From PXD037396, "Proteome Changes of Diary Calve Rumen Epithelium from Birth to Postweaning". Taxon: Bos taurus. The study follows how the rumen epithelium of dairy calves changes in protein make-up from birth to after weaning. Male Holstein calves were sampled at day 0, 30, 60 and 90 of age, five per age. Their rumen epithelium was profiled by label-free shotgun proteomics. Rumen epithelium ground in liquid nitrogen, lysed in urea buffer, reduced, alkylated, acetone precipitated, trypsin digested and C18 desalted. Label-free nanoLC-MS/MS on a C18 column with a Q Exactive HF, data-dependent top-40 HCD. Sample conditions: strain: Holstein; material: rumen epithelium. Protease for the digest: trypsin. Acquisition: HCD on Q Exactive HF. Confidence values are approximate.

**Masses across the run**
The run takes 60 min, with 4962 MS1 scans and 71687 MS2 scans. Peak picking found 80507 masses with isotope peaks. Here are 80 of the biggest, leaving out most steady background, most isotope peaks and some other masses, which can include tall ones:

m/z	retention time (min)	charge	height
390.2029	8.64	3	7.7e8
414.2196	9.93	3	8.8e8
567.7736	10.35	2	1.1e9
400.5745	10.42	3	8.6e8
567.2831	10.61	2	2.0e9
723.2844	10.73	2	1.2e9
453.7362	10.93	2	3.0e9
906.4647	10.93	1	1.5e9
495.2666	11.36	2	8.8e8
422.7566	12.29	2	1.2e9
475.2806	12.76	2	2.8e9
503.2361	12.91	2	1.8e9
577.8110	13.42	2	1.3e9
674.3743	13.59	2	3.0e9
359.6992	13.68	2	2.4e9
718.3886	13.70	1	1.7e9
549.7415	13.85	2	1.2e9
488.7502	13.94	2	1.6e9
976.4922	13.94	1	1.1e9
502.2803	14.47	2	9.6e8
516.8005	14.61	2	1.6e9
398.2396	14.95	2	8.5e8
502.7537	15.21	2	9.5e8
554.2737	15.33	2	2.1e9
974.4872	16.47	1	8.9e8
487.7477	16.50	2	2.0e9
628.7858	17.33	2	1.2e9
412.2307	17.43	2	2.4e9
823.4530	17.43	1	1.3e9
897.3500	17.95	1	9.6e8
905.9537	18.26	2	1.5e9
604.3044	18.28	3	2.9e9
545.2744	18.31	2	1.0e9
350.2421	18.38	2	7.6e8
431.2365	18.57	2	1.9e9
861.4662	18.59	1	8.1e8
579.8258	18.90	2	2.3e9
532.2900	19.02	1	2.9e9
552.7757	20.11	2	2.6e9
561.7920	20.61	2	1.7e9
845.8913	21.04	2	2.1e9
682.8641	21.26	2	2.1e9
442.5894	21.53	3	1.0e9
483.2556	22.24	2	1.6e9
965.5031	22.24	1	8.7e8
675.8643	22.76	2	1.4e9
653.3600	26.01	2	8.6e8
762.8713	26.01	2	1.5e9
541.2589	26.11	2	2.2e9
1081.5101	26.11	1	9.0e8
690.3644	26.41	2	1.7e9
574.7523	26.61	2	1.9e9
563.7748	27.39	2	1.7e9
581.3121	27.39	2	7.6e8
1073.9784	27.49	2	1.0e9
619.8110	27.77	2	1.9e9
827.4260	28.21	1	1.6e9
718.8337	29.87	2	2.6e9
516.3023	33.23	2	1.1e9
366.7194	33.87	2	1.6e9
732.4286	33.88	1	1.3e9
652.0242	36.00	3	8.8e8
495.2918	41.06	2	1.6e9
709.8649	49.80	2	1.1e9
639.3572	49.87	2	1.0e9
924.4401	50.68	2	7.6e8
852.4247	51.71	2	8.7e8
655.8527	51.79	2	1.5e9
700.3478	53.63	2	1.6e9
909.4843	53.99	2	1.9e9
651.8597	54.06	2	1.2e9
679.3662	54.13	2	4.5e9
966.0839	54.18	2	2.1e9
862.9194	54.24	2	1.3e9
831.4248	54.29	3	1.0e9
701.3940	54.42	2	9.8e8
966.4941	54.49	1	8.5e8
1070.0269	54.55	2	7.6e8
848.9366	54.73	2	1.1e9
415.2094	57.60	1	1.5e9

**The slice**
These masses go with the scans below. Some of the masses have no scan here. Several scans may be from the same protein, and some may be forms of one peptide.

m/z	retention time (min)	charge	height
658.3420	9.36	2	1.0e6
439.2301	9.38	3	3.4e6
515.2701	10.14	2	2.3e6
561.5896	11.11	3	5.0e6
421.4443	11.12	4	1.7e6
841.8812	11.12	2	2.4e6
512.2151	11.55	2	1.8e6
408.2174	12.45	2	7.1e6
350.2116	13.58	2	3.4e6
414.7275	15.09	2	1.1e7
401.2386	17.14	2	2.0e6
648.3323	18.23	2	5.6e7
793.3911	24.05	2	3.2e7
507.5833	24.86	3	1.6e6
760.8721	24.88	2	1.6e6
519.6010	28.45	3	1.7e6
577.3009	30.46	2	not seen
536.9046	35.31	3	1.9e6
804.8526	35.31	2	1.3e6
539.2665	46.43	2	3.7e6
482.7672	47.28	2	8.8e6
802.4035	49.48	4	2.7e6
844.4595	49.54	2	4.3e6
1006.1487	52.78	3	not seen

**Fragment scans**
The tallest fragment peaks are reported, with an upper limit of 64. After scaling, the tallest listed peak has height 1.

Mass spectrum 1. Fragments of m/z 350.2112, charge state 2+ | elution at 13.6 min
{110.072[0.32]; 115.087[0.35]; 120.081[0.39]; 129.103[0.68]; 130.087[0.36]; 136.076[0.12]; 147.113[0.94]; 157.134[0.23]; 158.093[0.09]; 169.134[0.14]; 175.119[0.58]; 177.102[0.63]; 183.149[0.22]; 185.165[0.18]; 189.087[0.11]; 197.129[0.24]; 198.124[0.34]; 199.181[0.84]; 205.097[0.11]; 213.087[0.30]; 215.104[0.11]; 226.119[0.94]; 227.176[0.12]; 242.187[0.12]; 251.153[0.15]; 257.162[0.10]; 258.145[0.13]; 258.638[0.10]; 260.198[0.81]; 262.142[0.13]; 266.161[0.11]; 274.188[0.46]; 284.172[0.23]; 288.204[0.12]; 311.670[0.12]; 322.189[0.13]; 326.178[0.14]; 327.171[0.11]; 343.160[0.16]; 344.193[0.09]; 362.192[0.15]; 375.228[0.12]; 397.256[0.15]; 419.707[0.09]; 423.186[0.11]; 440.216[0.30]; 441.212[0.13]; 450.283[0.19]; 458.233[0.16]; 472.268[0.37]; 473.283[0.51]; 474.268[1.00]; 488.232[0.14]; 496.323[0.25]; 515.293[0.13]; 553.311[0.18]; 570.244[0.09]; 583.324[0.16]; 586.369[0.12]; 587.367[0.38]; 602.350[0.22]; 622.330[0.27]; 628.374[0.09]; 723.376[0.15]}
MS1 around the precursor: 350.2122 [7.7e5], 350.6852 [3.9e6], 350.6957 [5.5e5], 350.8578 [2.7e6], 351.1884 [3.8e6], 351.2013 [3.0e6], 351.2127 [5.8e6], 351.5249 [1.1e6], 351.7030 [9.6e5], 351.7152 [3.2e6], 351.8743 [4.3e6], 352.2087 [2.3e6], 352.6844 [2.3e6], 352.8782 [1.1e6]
Explained peaks: 158.093: y(1)-NH3, 175.119: y(1), 198.124: a(3), 226.119: b(3), 288.204: y(2), 375.228: y(3), 628.374: y(6)
Best match: AGPVSLR (confidence 75%)
From: Nonsense-mediated mRNA decay factor SMG8 (SMG8, A1A4J7), if the peptide is right

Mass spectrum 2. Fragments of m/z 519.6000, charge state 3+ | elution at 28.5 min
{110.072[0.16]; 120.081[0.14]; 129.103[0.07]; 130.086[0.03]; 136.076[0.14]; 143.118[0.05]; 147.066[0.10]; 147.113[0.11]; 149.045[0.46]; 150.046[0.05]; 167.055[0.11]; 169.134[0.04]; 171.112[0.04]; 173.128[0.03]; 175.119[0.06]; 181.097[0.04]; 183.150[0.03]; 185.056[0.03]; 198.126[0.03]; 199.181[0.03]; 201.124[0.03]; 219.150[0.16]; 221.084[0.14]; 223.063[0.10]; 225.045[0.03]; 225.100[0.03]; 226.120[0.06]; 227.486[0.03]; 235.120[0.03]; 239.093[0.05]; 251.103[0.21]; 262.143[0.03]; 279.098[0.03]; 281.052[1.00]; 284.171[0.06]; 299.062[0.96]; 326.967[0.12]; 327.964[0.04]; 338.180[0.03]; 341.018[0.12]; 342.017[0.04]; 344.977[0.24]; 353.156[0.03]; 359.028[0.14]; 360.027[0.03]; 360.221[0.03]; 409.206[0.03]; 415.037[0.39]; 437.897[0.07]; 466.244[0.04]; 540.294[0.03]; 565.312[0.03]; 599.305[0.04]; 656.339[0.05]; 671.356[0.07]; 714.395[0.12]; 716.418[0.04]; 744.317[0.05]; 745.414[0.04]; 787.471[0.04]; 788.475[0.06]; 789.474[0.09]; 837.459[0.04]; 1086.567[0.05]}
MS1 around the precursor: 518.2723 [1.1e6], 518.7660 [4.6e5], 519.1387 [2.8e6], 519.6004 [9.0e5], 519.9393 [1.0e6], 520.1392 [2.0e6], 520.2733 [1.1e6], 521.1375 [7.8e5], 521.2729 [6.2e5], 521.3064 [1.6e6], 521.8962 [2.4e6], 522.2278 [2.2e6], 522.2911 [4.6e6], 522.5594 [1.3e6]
Explained peaks: 110.072: immonium H, 120.081: immonium F, 129.103: y(1)-H2O, 130.086: y(1)-NH3, 136.076: immonium Y, 147.113: y(1), 251.103: a(2), 279.098: b(2), 284.171: y(2), 714.395: y(6)
Best match: DYLSHQVPVSFHK (confidence 90%)
From: Coatomer protein complex, subunit gamma 1 (COPG, Q0V888)

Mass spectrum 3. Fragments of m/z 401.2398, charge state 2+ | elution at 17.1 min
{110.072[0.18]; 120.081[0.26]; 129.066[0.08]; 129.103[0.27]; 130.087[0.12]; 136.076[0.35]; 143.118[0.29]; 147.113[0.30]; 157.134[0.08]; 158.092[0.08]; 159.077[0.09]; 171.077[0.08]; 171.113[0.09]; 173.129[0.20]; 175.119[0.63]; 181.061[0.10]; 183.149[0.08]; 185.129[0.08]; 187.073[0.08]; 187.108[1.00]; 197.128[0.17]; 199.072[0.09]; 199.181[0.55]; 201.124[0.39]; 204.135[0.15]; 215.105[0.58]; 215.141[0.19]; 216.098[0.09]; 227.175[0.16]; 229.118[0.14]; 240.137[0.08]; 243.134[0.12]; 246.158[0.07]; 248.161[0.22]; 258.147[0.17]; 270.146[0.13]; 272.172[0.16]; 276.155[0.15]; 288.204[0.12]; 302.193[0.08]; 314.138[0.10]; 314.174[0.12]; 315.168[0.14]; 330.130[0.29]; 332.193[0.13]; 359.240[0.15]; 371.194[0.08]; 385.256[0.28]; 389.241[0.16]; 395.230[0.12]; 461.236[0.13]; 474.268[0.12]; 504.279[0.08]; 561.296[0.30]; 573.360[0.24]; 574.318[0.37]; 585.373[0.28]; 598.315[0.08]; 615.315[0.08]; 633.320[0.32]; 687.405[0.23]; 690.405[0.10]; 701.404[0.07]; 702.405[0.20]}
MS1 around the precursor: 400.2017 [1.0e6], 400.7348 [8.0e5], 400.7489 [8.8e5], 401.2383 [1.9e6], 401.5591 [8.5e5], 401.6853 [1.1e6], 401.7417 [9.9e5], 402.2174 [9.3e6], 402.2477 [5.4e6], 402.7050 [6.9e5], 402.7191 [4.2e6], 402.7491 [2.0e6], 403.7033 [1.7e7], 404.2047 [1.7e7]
Explained peaks: 129.103: y(1)-H2O, 130.087: y(1)-NH3, 147.113: y(1), 201.124: a(2), 229.118: b(2), 258.147: y(2)-H2O, 276.155: y(2), 389.241: y(3), 395.230: b(4)-H2O, 573.360: y(5), 702.405: y(6)
Best match: VEAILEK (confidence 95%)
From: BAG family molecular chaperone regulator 3 (BAG3, F1MIU2)

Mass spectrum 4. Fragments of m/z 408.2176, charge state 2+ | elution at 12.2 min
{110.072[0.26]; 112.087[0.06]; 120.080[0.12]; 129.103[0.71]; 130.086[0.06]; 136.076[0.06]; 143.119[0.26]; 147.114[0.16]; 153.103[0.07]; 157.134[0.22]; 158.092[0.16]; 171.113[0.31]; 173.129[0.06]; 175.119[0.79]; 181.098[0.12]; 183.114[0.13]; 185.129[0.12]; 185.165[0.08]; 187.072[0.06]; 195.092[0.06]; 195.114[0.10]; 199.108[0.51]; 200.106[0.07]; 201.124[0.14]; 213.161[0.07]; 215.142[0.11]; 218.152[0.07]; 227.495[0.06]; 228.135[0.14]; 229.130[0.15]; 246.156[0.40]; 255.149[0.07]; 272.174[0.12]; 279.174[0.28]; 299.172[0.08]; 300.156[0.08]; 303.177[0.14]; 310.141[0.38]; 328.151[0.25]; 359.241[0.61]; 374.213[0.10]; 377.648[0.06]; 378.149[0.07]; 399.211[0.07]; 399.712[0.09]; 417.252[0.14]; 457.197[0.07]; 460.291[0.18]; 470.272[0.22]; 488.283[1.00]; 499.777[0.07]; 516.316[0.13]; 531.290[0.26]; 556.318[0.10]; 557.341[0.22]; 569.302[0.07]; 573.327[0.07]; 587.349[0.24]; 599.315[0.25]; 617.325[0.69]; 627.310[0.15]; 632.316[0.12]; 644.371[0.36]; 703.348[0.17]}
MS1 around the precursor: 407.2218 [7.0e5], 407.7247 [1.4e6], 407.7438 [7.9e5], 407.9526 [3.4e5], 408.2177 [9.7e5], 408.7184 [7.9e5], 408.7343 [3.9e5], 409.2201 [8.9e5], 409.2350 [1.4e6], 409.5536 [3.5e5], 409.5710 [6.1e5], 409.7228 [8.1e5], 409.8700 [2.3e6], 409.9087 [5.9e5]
Explained peaks: 112.087: immonium R-NH3, 158.092: y(1)-NH3, 175.119: y(1), 229.130: y(2)-NH3, 246.156: y(2), 300.156: a(3), 310.141: b(3)-H2O, 328.151: b(3), 359.241: y(3), 399.211: precursor-H2O(2+), 457.197: b(4), 470.272: y(4)-H2O, 488.283: y(4), 587.349: y(5)
Best match: (+42.01)-DAVELAR (confidence 99%)
From: E3 ubiquitin-protein ligase TRIM17 (TRIM17, Q2T9Z0)

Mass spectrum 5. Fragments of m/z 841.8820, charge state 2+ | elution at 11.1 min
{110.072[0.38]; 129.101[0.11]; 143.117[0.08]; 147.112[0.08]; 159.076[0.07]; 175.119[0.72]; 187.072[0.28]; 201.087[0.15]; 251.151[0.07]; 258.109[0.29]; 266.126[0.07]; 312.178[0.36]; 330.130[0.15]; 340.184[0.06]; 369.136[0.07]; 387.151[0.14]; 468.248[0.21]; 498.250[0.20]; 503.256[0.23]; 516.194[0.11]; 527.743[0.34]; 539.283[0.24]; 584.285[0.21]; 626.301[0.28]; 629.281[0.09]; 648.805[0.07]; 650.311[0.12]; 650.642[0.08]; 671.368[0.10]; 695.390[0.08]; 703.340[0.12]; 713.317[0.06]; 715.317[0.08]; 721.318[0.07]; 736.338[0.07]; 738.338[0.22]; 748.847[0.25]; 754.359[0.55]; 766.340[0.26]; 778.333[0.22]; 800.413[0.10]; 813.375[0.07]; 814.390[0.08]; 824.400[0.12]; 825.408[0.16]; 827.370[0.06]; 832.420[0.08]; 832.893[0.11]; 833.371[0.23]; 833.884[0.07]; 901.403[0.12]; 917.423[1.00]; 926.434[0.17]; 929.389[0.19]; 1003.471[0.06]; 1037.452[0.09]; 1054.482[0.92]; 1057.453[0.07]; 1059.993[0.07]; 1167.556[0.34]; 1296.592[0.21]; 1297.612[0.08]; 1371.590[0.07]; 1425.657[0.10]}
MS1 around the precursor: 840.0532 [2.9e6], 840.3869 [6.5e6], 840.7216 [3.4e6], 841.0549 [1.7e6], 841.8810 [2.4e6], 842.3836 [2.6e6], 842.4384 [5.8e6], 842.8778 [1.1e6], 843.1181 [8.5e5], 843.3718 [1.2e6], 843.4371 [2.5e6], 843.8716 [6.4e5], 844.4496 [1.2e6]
Explained peaks: 110.072: immonium H, 159.076: a(2), 175.119: y(1), 187.072: b(2), 201.087: internal EA, 251.151: internal LH, 258.109: b(3), 312.178: y(2), 330.130: internal EAE, 369.136: b(4)-H2O, 387.151: b(4), 498.250: y(4), 516.194: b(5), 527.743: y(8)(2+), 584.285: y(9)(2+), 626.301: y(5), 629.281: b(6), 648.805: y(10)(2+), 713.317: y(11)(2+), 736.338: y(6)-H2O, 738.338: a(7), 748.847: y(12)(2+), 754.359: y(6), 766.340: b(7), 813.375: y(13)(2+), 833.371: precursor-NH3(2+), 901.403: a(8), 917.423: y(7), 929.389: b(8), 1037.452: y(8)-NH3, 1054.482: y(8), 1057.453: b(9), 1167.556: y(9), 1296.592: y(10), 1371.590: b(12), 1425.657: y(11)
Best match: GEAEELHYQQGEHR (confidence 99%)
From: Reticulocalbin-2 (RCN2, Q0VCQ9)

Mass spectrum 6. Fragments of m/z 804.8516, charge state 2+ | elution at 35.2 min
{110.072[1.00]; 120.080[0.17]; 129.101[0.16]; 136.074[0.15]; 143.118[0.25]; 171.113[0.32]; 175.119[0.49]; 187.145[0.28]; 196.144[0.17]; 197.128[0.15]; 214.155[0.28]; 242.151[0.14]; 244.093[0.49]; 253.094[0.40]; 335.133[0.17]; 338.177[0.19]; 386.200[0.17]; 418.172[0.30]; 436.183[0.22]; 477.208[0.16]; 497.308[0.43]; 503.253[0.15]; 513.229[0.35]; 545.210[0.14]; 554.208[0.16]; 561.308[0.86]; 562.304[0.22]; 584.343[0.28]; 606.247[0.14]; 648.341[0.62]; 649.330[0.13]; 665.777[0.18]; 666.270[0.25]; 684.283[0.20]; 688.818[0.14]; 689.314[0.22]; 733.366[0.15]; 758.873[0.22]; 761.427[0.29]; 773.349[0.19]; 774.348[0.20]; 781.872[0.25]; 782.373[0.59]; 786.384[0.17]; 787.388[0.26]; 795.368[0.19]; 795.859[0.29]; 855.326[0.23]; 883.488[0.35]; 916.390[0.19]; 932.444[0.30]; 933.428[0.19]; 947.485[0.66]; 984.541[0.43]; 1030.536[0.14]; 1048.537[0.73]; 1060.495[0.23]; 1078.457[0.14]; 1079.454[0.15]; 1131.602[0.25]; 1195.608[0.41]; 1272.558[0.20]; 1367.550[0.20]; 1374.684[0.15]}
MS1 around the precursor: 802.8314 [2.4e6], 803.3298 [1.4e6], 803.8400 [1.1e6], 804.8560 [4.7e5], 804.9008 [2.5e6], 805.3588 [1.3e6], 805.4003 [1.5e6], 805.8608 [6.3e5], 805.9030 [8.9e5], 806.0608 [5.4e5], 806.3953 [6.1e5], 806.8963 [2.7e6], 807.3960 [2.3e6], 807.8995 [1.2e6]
Explained peaks: 110.072: immonium H, 120.080: immonium F, 136.074: immonium Y, 214.155: a(2), 242.151: b(2), 477.208: b(4)-NH3, 513.229: y(4), 606.247: b(5)-NH3, 665.777: b(10)-H2O(2+), 666.270: b(10)-NH3(2+), 684.283: y(10)(2+), 795.859: precursor-H2O(2+), 916.390: b(7)-NH3, 933.428: b(7), 1078.457: b(8)-H2O, 1079.454: b(8)-NH3, 1367.550: y(10)
Best match: QLHDEYFYHDEL (confidence 90%)
From: Reticulocalbin-2 (RCN2, Q0VCQ9)

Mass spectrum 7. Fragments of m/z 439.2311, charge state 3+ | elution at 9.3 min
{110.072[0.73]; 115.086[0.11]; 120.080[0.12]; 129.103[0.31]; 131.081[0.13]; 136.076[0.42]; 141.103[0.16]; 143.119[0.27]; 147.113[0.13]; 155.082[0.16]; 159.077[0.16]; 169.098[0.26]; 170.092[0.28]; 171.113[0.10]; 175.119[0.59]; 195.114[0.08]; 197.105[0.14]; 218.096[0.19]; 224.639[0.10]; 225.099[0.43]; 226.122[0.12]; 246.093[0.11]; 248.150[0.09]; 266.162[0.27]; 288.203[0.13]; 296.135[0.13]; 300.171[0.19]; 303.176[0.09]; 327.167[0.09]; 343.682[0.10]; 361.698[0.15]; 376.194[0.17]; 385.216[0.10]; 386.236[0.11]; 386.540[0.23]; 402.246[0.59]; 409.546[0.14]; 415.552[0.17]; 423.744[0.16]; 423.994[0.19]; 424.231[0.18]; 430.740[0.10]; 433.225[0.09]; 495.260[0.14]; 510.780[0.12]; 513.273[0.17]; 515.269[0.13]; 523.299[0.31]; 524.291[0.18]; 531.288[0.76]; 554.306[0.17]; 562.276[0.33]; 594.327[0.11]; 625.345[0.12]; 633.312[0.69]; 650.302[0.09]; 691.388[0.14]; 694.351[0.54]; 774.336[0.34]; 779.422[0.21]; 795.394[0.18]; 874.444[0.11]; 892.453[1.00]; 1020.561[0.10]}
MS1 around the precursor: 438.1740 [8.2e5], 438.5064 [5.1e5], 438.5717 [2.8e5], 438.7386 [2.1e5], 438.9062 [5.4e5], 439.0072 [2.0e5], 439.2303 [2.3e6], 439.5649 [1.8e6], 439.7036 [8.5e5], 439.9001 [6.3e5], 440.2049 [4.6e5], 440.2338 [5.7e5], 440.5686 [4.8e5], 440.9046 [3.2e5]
Explained peaks: 110.072: immonium H, 131.081: a(2), 136.076: immonium Y, 159.077: b(2), 175.119: y(1), 197.105: internal SH-CO, 225.099: internal SH, 266.162: internal HK, 288.203: y(2), 296.135: b(3), 385.216: y(3)-NH3, 386.540: y(9)(3+), 402.246: y(3), 415.552: y(10)(3+), 424.231: b(4), 433.225: precursor-H2O(3+), 510.780: y(8)(2+), 513.273: y(4)-H2O, 531.288: y(4), 562.276: b(10)-H2O(2+), 694.351: y(5), 795.394: y(6), 874.444: y(7)-H2O, 892.453: y(7)
Best match: ASHKPTYENLR (confidence 99%)
From: ADP-ribose glycohydrolase OARD1 (OARD1, Q1LZ74)

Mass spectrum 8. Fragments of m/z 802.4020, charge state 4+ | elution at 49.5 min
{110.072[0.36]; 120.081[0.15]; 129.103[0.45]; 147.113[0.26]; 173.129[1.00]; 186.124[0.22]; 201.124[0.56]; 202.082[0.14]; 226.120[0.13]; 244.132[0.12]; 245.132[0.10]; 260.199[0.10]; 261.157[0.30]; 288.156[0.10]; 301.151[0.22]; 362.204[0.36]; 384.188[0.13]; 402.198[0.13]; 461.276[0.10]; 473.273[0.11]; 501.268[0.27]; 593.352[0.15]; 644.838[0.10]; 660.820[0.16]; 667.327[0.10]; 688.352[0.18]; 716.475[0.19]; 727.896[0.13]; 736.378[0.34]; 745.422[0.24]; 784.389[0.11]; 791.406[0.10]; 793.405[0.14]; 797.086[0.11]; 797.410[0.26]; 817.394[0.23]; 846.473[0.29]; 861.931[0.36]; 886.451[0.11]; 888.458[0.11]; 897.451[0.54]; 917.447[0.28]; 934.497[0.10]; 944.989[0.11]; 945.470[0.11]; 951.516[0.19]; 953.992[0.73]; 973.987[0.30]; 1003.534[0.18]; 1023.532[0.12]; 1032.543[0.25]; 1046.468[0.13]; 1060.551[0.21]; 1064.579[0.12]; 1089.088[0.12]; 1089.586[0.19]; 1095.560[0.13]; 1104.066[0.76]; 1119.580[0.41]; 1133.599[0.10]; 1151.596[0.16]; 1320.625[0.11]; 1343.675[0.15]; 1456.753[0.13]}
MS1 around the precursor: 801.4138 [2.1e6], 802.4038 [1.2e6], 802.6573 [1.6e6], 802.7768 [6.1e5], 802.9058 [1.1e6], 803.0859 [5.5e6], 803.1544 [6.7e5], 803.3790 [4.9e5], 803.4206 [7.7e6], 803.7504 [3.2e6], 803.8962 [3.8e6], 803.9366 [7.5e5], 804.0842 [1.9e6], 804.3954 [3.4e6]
Explained peaks: 110.072: immonium H, 120.081: immonium F, 129.103: y(1)-H2O, 147.113: y(1), 186.124: b(2), 260.199: y(2), 301.151: b(3), 593.352: y(10)(2+), 716.475: y(6), 727.896: y(13)(2+)
Best match: GKDEAMAIGGHWSPSLDGPDPEKDPFVLIK (confidence 60%)
From: Cell division cycle and apoptosis regulator protein 1 (CCAR1, Q17R04), if the peptide is right
Probable second peptide in the scan: SLSNVIAHEISHSWTGNLVTNK (3+), giving 201.124: b(2), 261.157: y(2), 288.156: b(3), 362.204: y(3), 402.198: b(4), 461.276: y(4), 501.268: b(5), 745.422: y(7), 846.473: y(8), 1032.543: y(9), 1064.579: b(10), 1119.580: y(10), 1343.675: y(12), 1456.753: y(13)

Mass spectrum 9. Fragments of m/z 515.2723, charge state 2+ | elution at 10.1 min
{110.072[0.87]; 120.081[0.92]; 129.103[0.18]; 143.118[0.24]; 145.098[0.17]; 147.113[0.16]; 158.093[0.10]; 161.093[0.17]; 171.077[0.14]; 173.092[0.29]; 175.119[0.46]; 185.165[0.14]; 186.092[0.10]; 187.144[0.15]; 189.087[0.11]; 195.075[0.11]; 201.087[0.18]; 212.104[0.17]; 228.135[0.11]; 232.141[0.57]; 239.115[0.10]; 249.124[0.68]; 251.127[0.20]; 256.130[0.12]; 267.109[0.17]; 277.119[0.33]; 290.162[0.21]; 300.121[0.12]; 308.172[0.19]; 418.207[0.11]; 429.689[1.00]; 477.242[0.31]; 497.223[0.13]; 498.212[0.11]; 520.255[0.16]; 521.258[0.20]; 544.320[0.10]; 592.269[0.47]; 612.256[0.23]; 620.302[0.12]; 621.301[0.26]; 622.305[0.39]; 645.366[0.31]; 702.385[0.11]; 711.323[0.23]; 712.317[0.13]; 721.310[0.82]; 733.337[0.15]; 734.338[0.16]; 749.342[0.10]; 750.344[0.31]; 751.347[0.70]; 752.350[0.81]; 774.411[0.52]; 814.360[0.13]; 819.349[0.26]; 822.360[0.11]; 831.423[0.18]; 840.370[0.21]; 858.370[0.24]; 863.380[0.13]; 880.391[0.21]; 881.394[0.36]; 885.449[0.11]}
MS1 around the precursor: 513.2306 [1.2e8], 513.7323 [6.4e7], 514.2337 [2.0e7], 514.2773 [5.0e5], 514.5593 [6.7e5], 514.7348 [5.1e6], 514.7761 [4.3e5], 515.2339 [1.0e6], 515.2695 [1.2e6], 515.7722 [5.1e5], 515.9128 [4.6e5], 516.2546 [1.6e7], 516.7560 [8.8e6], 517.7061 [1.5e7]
Explained peaks: 158.093: y(1)-NH3, 175.119: y(1), 228.135: a(3), 256.130: b(3), 418.207: y(3), 645.366: y(5), 774.411: y(6)
Best match: GTPEKVNER (confidence 50%)
From: Protein 4.1 (EPB41L1, F1N611), if the peptide is right

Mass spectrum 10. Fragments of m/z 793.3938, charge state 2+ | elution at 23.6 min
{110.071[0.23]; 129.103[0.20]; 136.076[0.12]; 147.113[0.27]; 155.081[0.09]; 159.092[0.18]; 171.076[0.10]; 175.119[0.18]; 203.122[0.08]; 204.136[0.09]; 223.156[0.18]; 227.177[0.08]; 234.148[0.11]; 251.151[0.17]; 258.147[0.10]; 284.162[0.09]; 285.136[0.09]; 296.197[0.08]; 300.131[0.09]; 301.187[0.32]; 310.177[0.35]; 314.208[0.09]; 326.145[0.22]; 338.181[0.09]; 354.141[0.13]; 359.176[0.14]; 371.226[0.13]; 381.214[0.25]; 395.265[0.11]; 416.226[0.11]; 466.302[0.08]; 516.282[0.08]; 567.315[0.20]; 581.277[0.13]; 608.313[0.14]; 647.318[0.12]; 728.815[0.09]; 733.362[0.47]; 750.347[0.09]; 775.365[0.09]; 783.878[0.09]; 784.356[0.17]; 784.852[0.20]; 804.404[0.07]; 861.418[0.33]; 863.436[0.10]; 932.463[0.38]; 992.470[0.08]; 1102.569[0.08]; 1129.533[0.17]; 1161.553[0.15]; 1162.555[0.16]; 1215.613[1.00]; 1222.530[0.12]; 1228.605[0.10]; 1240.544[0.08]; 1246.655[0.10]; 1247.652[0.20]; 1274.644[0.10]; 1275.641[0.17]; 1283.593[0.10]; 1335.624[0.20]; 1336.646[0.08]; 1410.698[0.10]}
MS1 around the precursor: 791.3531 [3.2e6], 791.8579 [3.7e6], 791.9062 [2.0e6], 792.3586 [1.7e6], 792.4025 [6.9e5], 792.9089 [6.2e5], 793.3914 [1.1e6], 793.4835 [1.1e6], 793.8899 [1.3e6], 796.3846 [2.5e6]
Explained peaks: 110.071: immonium H, 129.103: y(1)-H2O, 147.113: y(1), 223.156: a(2), 251.151: b(2), 1222.530: y(10), 1335.624: y(11)
Best match: HLIDEMDLNSDRK (confidence 90%)
From: Reticulocalbin-2 (RCN2, Q0VCQ9)

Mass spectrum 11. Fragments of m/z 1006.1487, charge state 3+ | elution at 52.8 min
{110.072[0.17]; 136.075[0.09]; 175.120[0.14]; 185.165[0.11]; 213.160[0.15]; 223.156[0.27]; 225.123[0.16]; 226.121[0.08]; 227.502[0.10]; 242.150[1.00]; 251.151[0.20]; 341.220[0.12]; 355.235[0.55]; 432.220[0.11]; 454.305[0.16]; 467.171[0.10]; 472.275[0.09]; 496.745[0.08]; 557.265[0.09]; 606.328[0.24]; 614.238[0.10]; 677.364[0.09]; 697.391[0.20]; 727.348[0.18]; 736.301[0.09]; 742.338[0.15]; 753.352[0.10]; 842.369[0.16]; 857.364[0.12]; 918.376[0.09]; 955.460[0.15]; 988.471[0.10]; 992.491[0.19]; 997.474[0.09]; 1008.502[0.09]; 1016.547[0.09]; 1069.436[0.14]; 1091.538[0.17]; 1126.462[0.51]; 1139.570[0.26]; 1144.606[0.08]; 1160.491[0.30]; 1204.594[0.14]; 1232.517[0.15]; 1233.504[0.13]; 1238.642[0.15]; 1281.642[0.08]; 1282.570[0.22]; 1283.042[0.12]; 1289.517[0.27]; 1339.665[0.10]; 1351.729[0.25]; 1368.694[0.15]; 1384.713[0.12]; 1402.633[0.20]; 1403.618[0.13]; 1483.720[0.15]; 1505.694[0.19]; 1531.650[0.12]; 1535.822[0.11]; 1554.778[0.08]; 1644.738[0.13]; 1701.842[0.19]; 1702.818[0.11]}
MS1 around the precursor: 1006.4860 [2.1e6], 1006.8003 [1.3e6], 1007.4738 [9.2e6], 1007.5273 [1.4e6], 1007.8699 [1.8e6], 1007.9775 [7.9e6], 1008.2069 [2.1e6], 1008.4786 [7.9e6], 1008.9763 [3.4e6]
Explained peaks: 136.075: immonium Y, 225.123: b(2)-NH3, 242.150: b(2), 341.220: internal QLV, 355.235: b(3), 454.305: b(4), 467.171: y(3), 614.238: y(4), 742.338: y(5), 857.364: y(6), 1069.436: y(8), 1126.462: y(9), 1160.491: y(19)(2+), 1232.517: y(21)(2+), 1289.517: y(10), 1402.633: y(11), 1531.650: y(12), 1644.738: y(13)
Best match: LQLVVGSPASC(+57.02)MELELYGPDDKFC(+57.02)C(+57.02)K (confidence 90%)
From: Tubulin-folding cofactor B (TBCB, Q5E951)

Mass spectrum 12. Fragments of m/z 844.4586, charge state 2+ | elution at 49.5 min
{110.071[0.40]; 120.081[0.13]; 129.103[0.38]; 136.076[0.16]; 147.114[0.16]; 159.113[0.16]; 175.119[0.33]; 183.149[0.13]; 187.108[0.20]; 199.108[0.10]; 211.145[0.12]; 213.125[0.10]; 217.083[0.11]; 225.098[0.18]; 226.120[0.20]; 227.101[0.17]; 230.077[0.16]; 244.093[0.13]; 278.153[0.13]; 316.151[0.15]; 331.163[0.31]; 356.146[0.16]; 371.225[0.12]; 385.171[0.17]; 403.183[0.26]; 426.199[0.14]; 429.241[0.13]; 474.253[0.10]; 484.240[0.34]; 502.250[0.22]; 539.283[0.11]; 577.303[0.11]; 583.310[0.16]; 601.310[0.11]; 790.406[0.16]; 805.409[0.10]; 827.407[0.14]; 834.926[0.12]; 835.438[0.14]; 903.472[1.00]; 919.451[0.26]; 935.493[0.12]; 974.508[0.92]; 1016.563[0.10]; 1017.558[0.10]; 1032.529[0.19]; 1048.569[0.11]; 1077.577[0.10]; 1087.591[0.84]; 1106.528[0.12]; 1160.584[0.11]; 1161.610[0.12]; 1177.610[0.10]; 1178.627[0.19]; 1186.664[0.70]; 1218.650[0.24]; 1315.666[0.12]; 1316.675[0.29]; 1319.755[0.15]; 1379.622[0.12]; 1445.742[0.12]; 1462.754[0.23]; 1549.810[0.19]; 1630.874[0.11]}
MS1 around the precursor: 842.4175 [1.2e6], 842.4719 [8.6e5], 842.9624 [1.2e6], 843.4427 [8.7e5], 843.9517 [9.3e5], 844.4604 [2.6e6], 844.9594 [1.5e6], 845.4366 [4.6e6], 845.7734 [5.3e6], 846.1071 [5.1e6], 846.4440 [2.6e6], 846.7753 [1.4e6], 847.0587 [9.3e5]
Explained peaks: 159.113: a(2), 175.119: y(1), 183.149: internal PL-CO, 187.108: b(2), 211.145: internal PL, 217.083: internal TD, 316.151: internal VTD, 385.171: b(4)-H2O, 403.183: b(4), 474.253: a(5), 484.240: b(5)-H2O, 502.250: b(5), 583.310: b(6)-H2O, 903.472: y(8), 974.508: y(9), 1087.591: y(10), 1186.664: y(11)
Best match: SVTDVVIAPLC(+57.02)TSIGR (confidence 90%)
From: Caveolin-2 (CAV2, Q66WT7)

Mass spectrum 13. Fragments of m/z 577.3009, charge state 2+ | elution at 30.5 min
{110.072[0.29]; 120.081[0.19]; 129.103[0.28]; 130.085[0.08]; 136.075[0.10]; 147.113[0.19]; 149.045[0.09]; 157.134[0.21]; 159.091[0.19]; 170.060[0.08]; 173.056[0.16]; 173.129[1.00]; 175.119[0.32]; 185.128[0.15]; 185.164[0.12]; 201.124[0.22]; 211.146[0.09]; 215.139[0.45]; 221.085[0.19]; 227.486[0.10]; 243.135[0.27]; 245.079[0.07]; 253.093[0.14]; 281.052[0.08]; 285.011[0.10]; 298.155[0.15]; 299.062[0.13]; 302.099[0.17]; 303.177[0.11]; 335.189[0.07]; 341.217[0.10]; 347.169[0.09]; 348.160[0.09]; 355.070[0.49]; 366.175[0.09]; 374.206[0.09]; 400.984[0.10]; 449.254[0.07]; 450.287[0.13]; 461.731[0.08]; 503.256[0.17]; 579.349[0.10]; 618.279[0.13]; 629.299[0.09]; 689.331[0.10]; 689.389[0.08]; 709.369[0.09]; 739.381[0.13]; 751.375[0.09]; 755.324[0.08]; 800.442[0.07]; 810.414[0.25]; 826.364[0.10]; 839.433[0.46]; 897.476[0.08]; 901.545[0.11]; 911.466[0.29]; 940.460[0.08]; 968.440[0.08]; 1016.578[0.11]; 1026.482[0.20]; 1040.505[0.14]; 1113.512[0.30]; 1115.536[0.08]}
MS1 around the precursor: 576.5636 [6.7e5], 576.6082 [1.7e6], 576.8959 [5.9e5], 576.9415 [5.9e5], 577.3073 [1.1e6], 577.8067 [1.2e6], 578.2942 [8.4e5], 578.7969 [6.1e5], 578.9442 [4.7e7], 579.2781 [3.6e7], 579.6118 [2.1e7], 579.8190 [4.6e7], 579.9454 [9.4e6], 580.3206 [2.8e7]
Explained peaks: 120.081: immonium F, 129.103: y(1)-H2O, 130.085: y(1)-NH3, 147.113: y(1), 215.139: a(2), 243.135: b(2), 579.349: y(5), 739.381: y(6), 810.414: y(7), 911.466: y(8), 1040.505: y(9)
Best match: IETAC(+57.02)FATIK (confidence 99%)
From: Isocitrate dehydrogenase [NAD] subunit alpha, mitochondrial (IDH3A, P41563)

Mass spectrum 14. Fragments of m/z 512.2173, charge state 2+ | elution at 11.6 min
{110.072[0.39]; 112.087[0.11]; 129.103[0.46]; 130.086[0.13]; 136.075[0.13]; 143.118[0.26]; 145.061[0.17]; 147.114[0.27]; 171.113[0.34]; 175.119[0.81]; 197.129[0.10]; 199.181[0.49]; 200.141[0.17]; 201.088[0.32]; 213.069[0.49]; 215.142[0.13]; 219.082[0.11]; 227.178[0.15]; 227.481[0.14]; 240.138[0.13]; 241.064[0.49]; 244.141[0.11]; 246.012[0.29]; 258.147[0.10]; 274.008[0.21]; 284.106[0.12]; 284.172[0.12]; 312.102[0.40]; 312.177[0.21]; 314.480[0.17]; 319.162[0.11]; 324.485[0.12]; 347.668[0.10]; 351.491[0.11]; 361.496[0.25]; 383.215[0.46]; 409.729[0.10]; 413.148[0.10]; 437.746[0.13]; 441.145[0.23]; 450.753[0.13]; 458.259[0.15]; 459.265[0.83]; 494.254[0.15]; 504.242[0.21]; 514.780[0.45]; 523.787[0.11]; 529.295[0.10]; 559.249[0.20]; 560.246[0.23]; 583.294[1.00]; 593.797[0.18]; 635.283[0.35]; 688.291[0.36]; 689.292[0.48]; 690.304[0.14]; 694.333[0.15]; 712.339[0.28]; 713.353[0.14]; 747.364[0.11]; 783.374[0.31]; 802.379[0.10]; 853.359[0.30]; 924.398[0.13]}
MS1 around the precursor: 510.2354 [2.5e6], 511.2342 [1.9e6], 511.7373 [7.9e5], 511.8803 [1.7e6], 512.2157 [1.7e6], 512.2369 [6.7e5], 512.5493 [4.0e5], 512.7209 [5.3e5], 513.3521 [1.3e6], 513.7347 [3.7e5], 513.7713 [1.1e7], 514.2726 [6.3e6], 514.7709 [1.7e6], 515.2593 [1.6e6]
Explained peaks: 110.072: immonium H, 112.087: immonium R-NH3, 175.119: y(1), 213.069: a(2), 241.064: b(2), 284.106: a(3), 312.102: b(3), 312.177: y(2), 347.668: y(6)-H2O(2+), 383.215: y(3), 413.148: a(4), 441.145: b(4), 583.294: y(5), 694.333: y(6)-H2O, 712.339: y(6), 783.374: y(7)
Best match: C(+39.99)PAEAEAHR (confidence 70%)
From: Flotillin-2 (FLOT2, A6QLR4), if the peptide is right

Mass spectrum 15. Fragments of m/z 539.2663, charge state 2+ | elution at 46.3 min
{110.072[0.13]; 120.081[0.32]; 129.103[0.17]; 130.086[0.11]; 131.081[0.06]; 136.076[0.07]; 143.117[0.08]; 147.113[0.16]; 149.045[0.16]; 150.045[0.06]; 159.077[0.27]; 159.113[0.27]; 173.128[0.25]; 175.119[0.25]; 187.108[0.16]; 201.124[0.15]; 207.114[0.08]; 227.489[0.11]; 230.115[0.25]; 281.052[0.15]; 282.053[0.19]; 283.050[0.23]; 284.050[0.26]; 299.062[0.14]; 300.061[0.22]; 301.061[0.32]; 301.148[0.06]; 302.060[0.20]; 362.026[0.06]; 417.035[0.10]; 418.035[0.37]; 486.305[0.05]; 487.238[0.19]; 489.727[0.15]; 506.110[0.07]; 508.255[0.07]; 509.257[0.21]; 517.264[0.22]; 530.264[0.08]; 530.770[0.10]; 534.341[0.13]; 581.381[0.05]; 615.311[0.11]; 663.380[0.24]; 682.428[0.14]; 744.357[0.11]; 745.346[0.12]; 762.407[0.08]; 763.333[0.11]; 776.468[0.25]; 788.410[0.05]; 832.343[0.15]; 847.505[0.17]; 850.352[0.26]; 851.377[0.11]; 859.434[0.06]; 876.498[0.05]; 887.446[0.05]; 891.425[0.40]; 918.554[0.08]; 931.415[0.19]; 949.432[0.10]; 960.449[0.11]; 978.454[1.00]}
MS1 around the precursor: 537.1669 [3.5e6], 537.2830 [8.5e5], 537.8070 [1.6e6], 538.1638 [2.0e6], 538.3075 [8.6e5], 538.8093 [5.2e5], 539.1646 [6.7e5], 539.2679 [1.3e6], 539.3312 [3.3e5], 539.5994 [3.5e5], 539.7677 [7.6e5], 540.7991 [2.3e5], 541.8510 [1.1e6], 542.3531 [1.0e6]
Explained peaks: 120.081: immonium F, 129.103: y(1)-H2O, 130.086: y(1)-NH3, 147.113: y(1), 159.113: a(2), 187.108: b(2), 489.727: y(8)(2+), 530.264: precursor-H2O(2+), 530.770: precursor-H2O(2+)+i, 615.311: y(5), 744.357: y(6), 891.425: y(7), 931.415: b(8), 960.449: y(8)-H2O, 978.454: y(8)
Best match: VSFELFADK and a sodium ion in place of a proton (+21.982 Da), position not fixed by the fragments (confidence 90%)
From: Peptidyl-prolyl cis-trans isomerase A (PPIA, P62935)

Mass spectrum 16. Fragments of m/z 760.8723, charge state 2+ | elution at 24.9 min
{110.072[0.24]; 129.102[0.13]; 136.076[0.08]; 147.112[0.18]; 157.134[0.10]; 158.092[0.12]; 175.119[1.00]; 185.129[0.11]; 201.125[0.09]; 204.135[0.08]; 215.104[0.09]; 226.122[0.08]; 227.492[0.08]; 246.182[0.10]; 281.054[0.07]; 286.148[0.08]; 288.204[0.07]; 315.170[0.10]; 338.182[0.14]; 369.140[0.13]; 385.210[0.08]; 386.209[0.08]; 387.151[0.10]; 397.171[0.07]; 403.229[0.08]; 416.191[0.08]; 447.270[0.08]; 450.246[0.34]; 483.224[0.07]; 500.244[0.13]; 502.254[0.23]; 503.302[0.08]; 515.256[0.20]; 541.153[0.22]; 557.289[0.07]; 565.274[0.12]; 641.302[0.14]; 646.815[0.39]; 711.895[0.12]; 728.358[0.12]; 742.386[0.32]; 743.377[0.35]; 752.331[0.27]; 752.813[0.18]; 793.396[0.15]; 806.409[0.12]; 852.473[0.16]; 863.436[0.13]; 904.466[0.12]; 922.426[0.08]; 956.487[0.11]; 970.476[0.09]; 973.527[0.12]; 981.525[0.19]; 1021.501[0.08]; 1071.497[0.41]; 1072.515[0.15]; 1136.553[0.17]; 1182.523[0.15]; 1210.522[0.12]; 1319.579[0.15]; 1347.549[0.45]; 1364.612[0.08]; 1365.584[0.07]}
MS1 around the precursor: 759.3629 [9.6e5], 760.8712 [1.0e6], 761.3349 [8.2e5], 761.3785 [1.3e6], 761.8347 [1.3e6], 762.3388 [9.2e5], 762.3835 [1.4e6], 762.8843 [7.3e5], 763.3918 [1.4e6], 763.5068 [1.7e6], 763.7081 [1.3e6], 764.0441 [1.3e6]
Explained peaks: 158.092: y(1)-NH3, 175.119: y(1), 201.125: a(2), 286.148: y(2)-NH3, 450.246: y(3), 483.224: b(4)-NH3, 500.244: b(4), 565.274: y(4), 646.815: y(10)(2+), 728.358: b(6), 922.426: y(7), 1021.501: y(8), 1071.497: b(9)
Best match: LDRDVEVEDFQR (confidence 99%)
From: Laminin subunit alpha-4 (LAMA4, A0A3Q1N9E9)

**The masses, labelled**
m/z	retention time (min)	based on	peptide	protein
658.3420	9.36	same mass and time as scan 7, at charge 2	ASHKPTYENLR	OARD1
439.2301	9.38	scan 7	ASHKPTYENLR	OARD1
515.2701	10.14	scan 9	GTPEKVNER (only a guess)	EPB41L1, if the peptide is right
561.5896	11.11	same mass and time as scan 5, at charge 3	GEAEELHYQQGEHR	RCN2
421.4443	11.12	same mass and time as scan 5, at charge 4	GEAEELHYQQGEHR	RCN2
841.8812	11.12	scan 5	GEAEELHYQQGEHR	RCN2
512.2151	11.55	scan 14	C(+39.99)PAEAEAHR (uncertain)	FLOT2, if the peptide is right
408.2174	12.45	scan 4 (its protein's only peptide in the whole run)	(+42.01)-DAVELAR	TRIM17 (rests on one peptide)
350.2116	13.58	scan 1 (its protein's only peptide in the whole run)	AGPVSLR (uncertain)	SMG8, if the peptide is right (rests on one peptide)
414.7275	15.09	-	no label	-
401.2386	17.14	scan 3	VEAILEK	BAG3
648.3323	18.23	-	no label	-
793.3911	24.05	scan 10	HLIDEMDLNSDRK	RCN2
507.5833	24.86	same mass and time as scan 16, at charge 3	LDRDVEVEDFQR	LAMA4
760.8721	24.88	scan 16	LDRDVEVEDFQR	LAMA4
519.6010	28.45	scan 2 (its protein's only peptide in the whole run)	DYLSHQVPVSFHK	COPG (rests on one peptide)
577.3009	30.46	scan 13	IETAC(+57.02)FATIK	IDH3A
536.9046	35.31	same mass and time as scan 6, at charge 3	QLHDEYFYHDEL	RCN2
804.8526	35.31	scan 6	QLHDEYFYHDEL	RCN2
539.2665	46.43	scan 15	VSFELFADK with a sodium ion in place of a proton (+21.982 Da); the site is not settled	PPIA
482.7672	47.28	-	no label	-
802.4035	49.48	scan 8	GKDEAMAIGGHWSPSLDGPDPEKDPFVLIK (uncertain)	CCAR1, if the peptide is right
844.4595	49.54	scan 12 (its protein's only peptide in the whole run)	SVTDVVIAPLC(+57.02)TSIGR	CAV2 (rests on one peptide)
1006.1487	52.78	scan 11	LQLVVGSPASC(+57.02)MELELYGPDDKFC(+57.02)C(+57.02)K	TBCB

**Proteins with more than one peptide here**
- Scans 5, 6 and 10: 3 peptides of Reticulocalbin-2 (RCN2, Q0VCQ9). These scans cover residues 23-36, 270-282 and 306-317 of its 317 residues.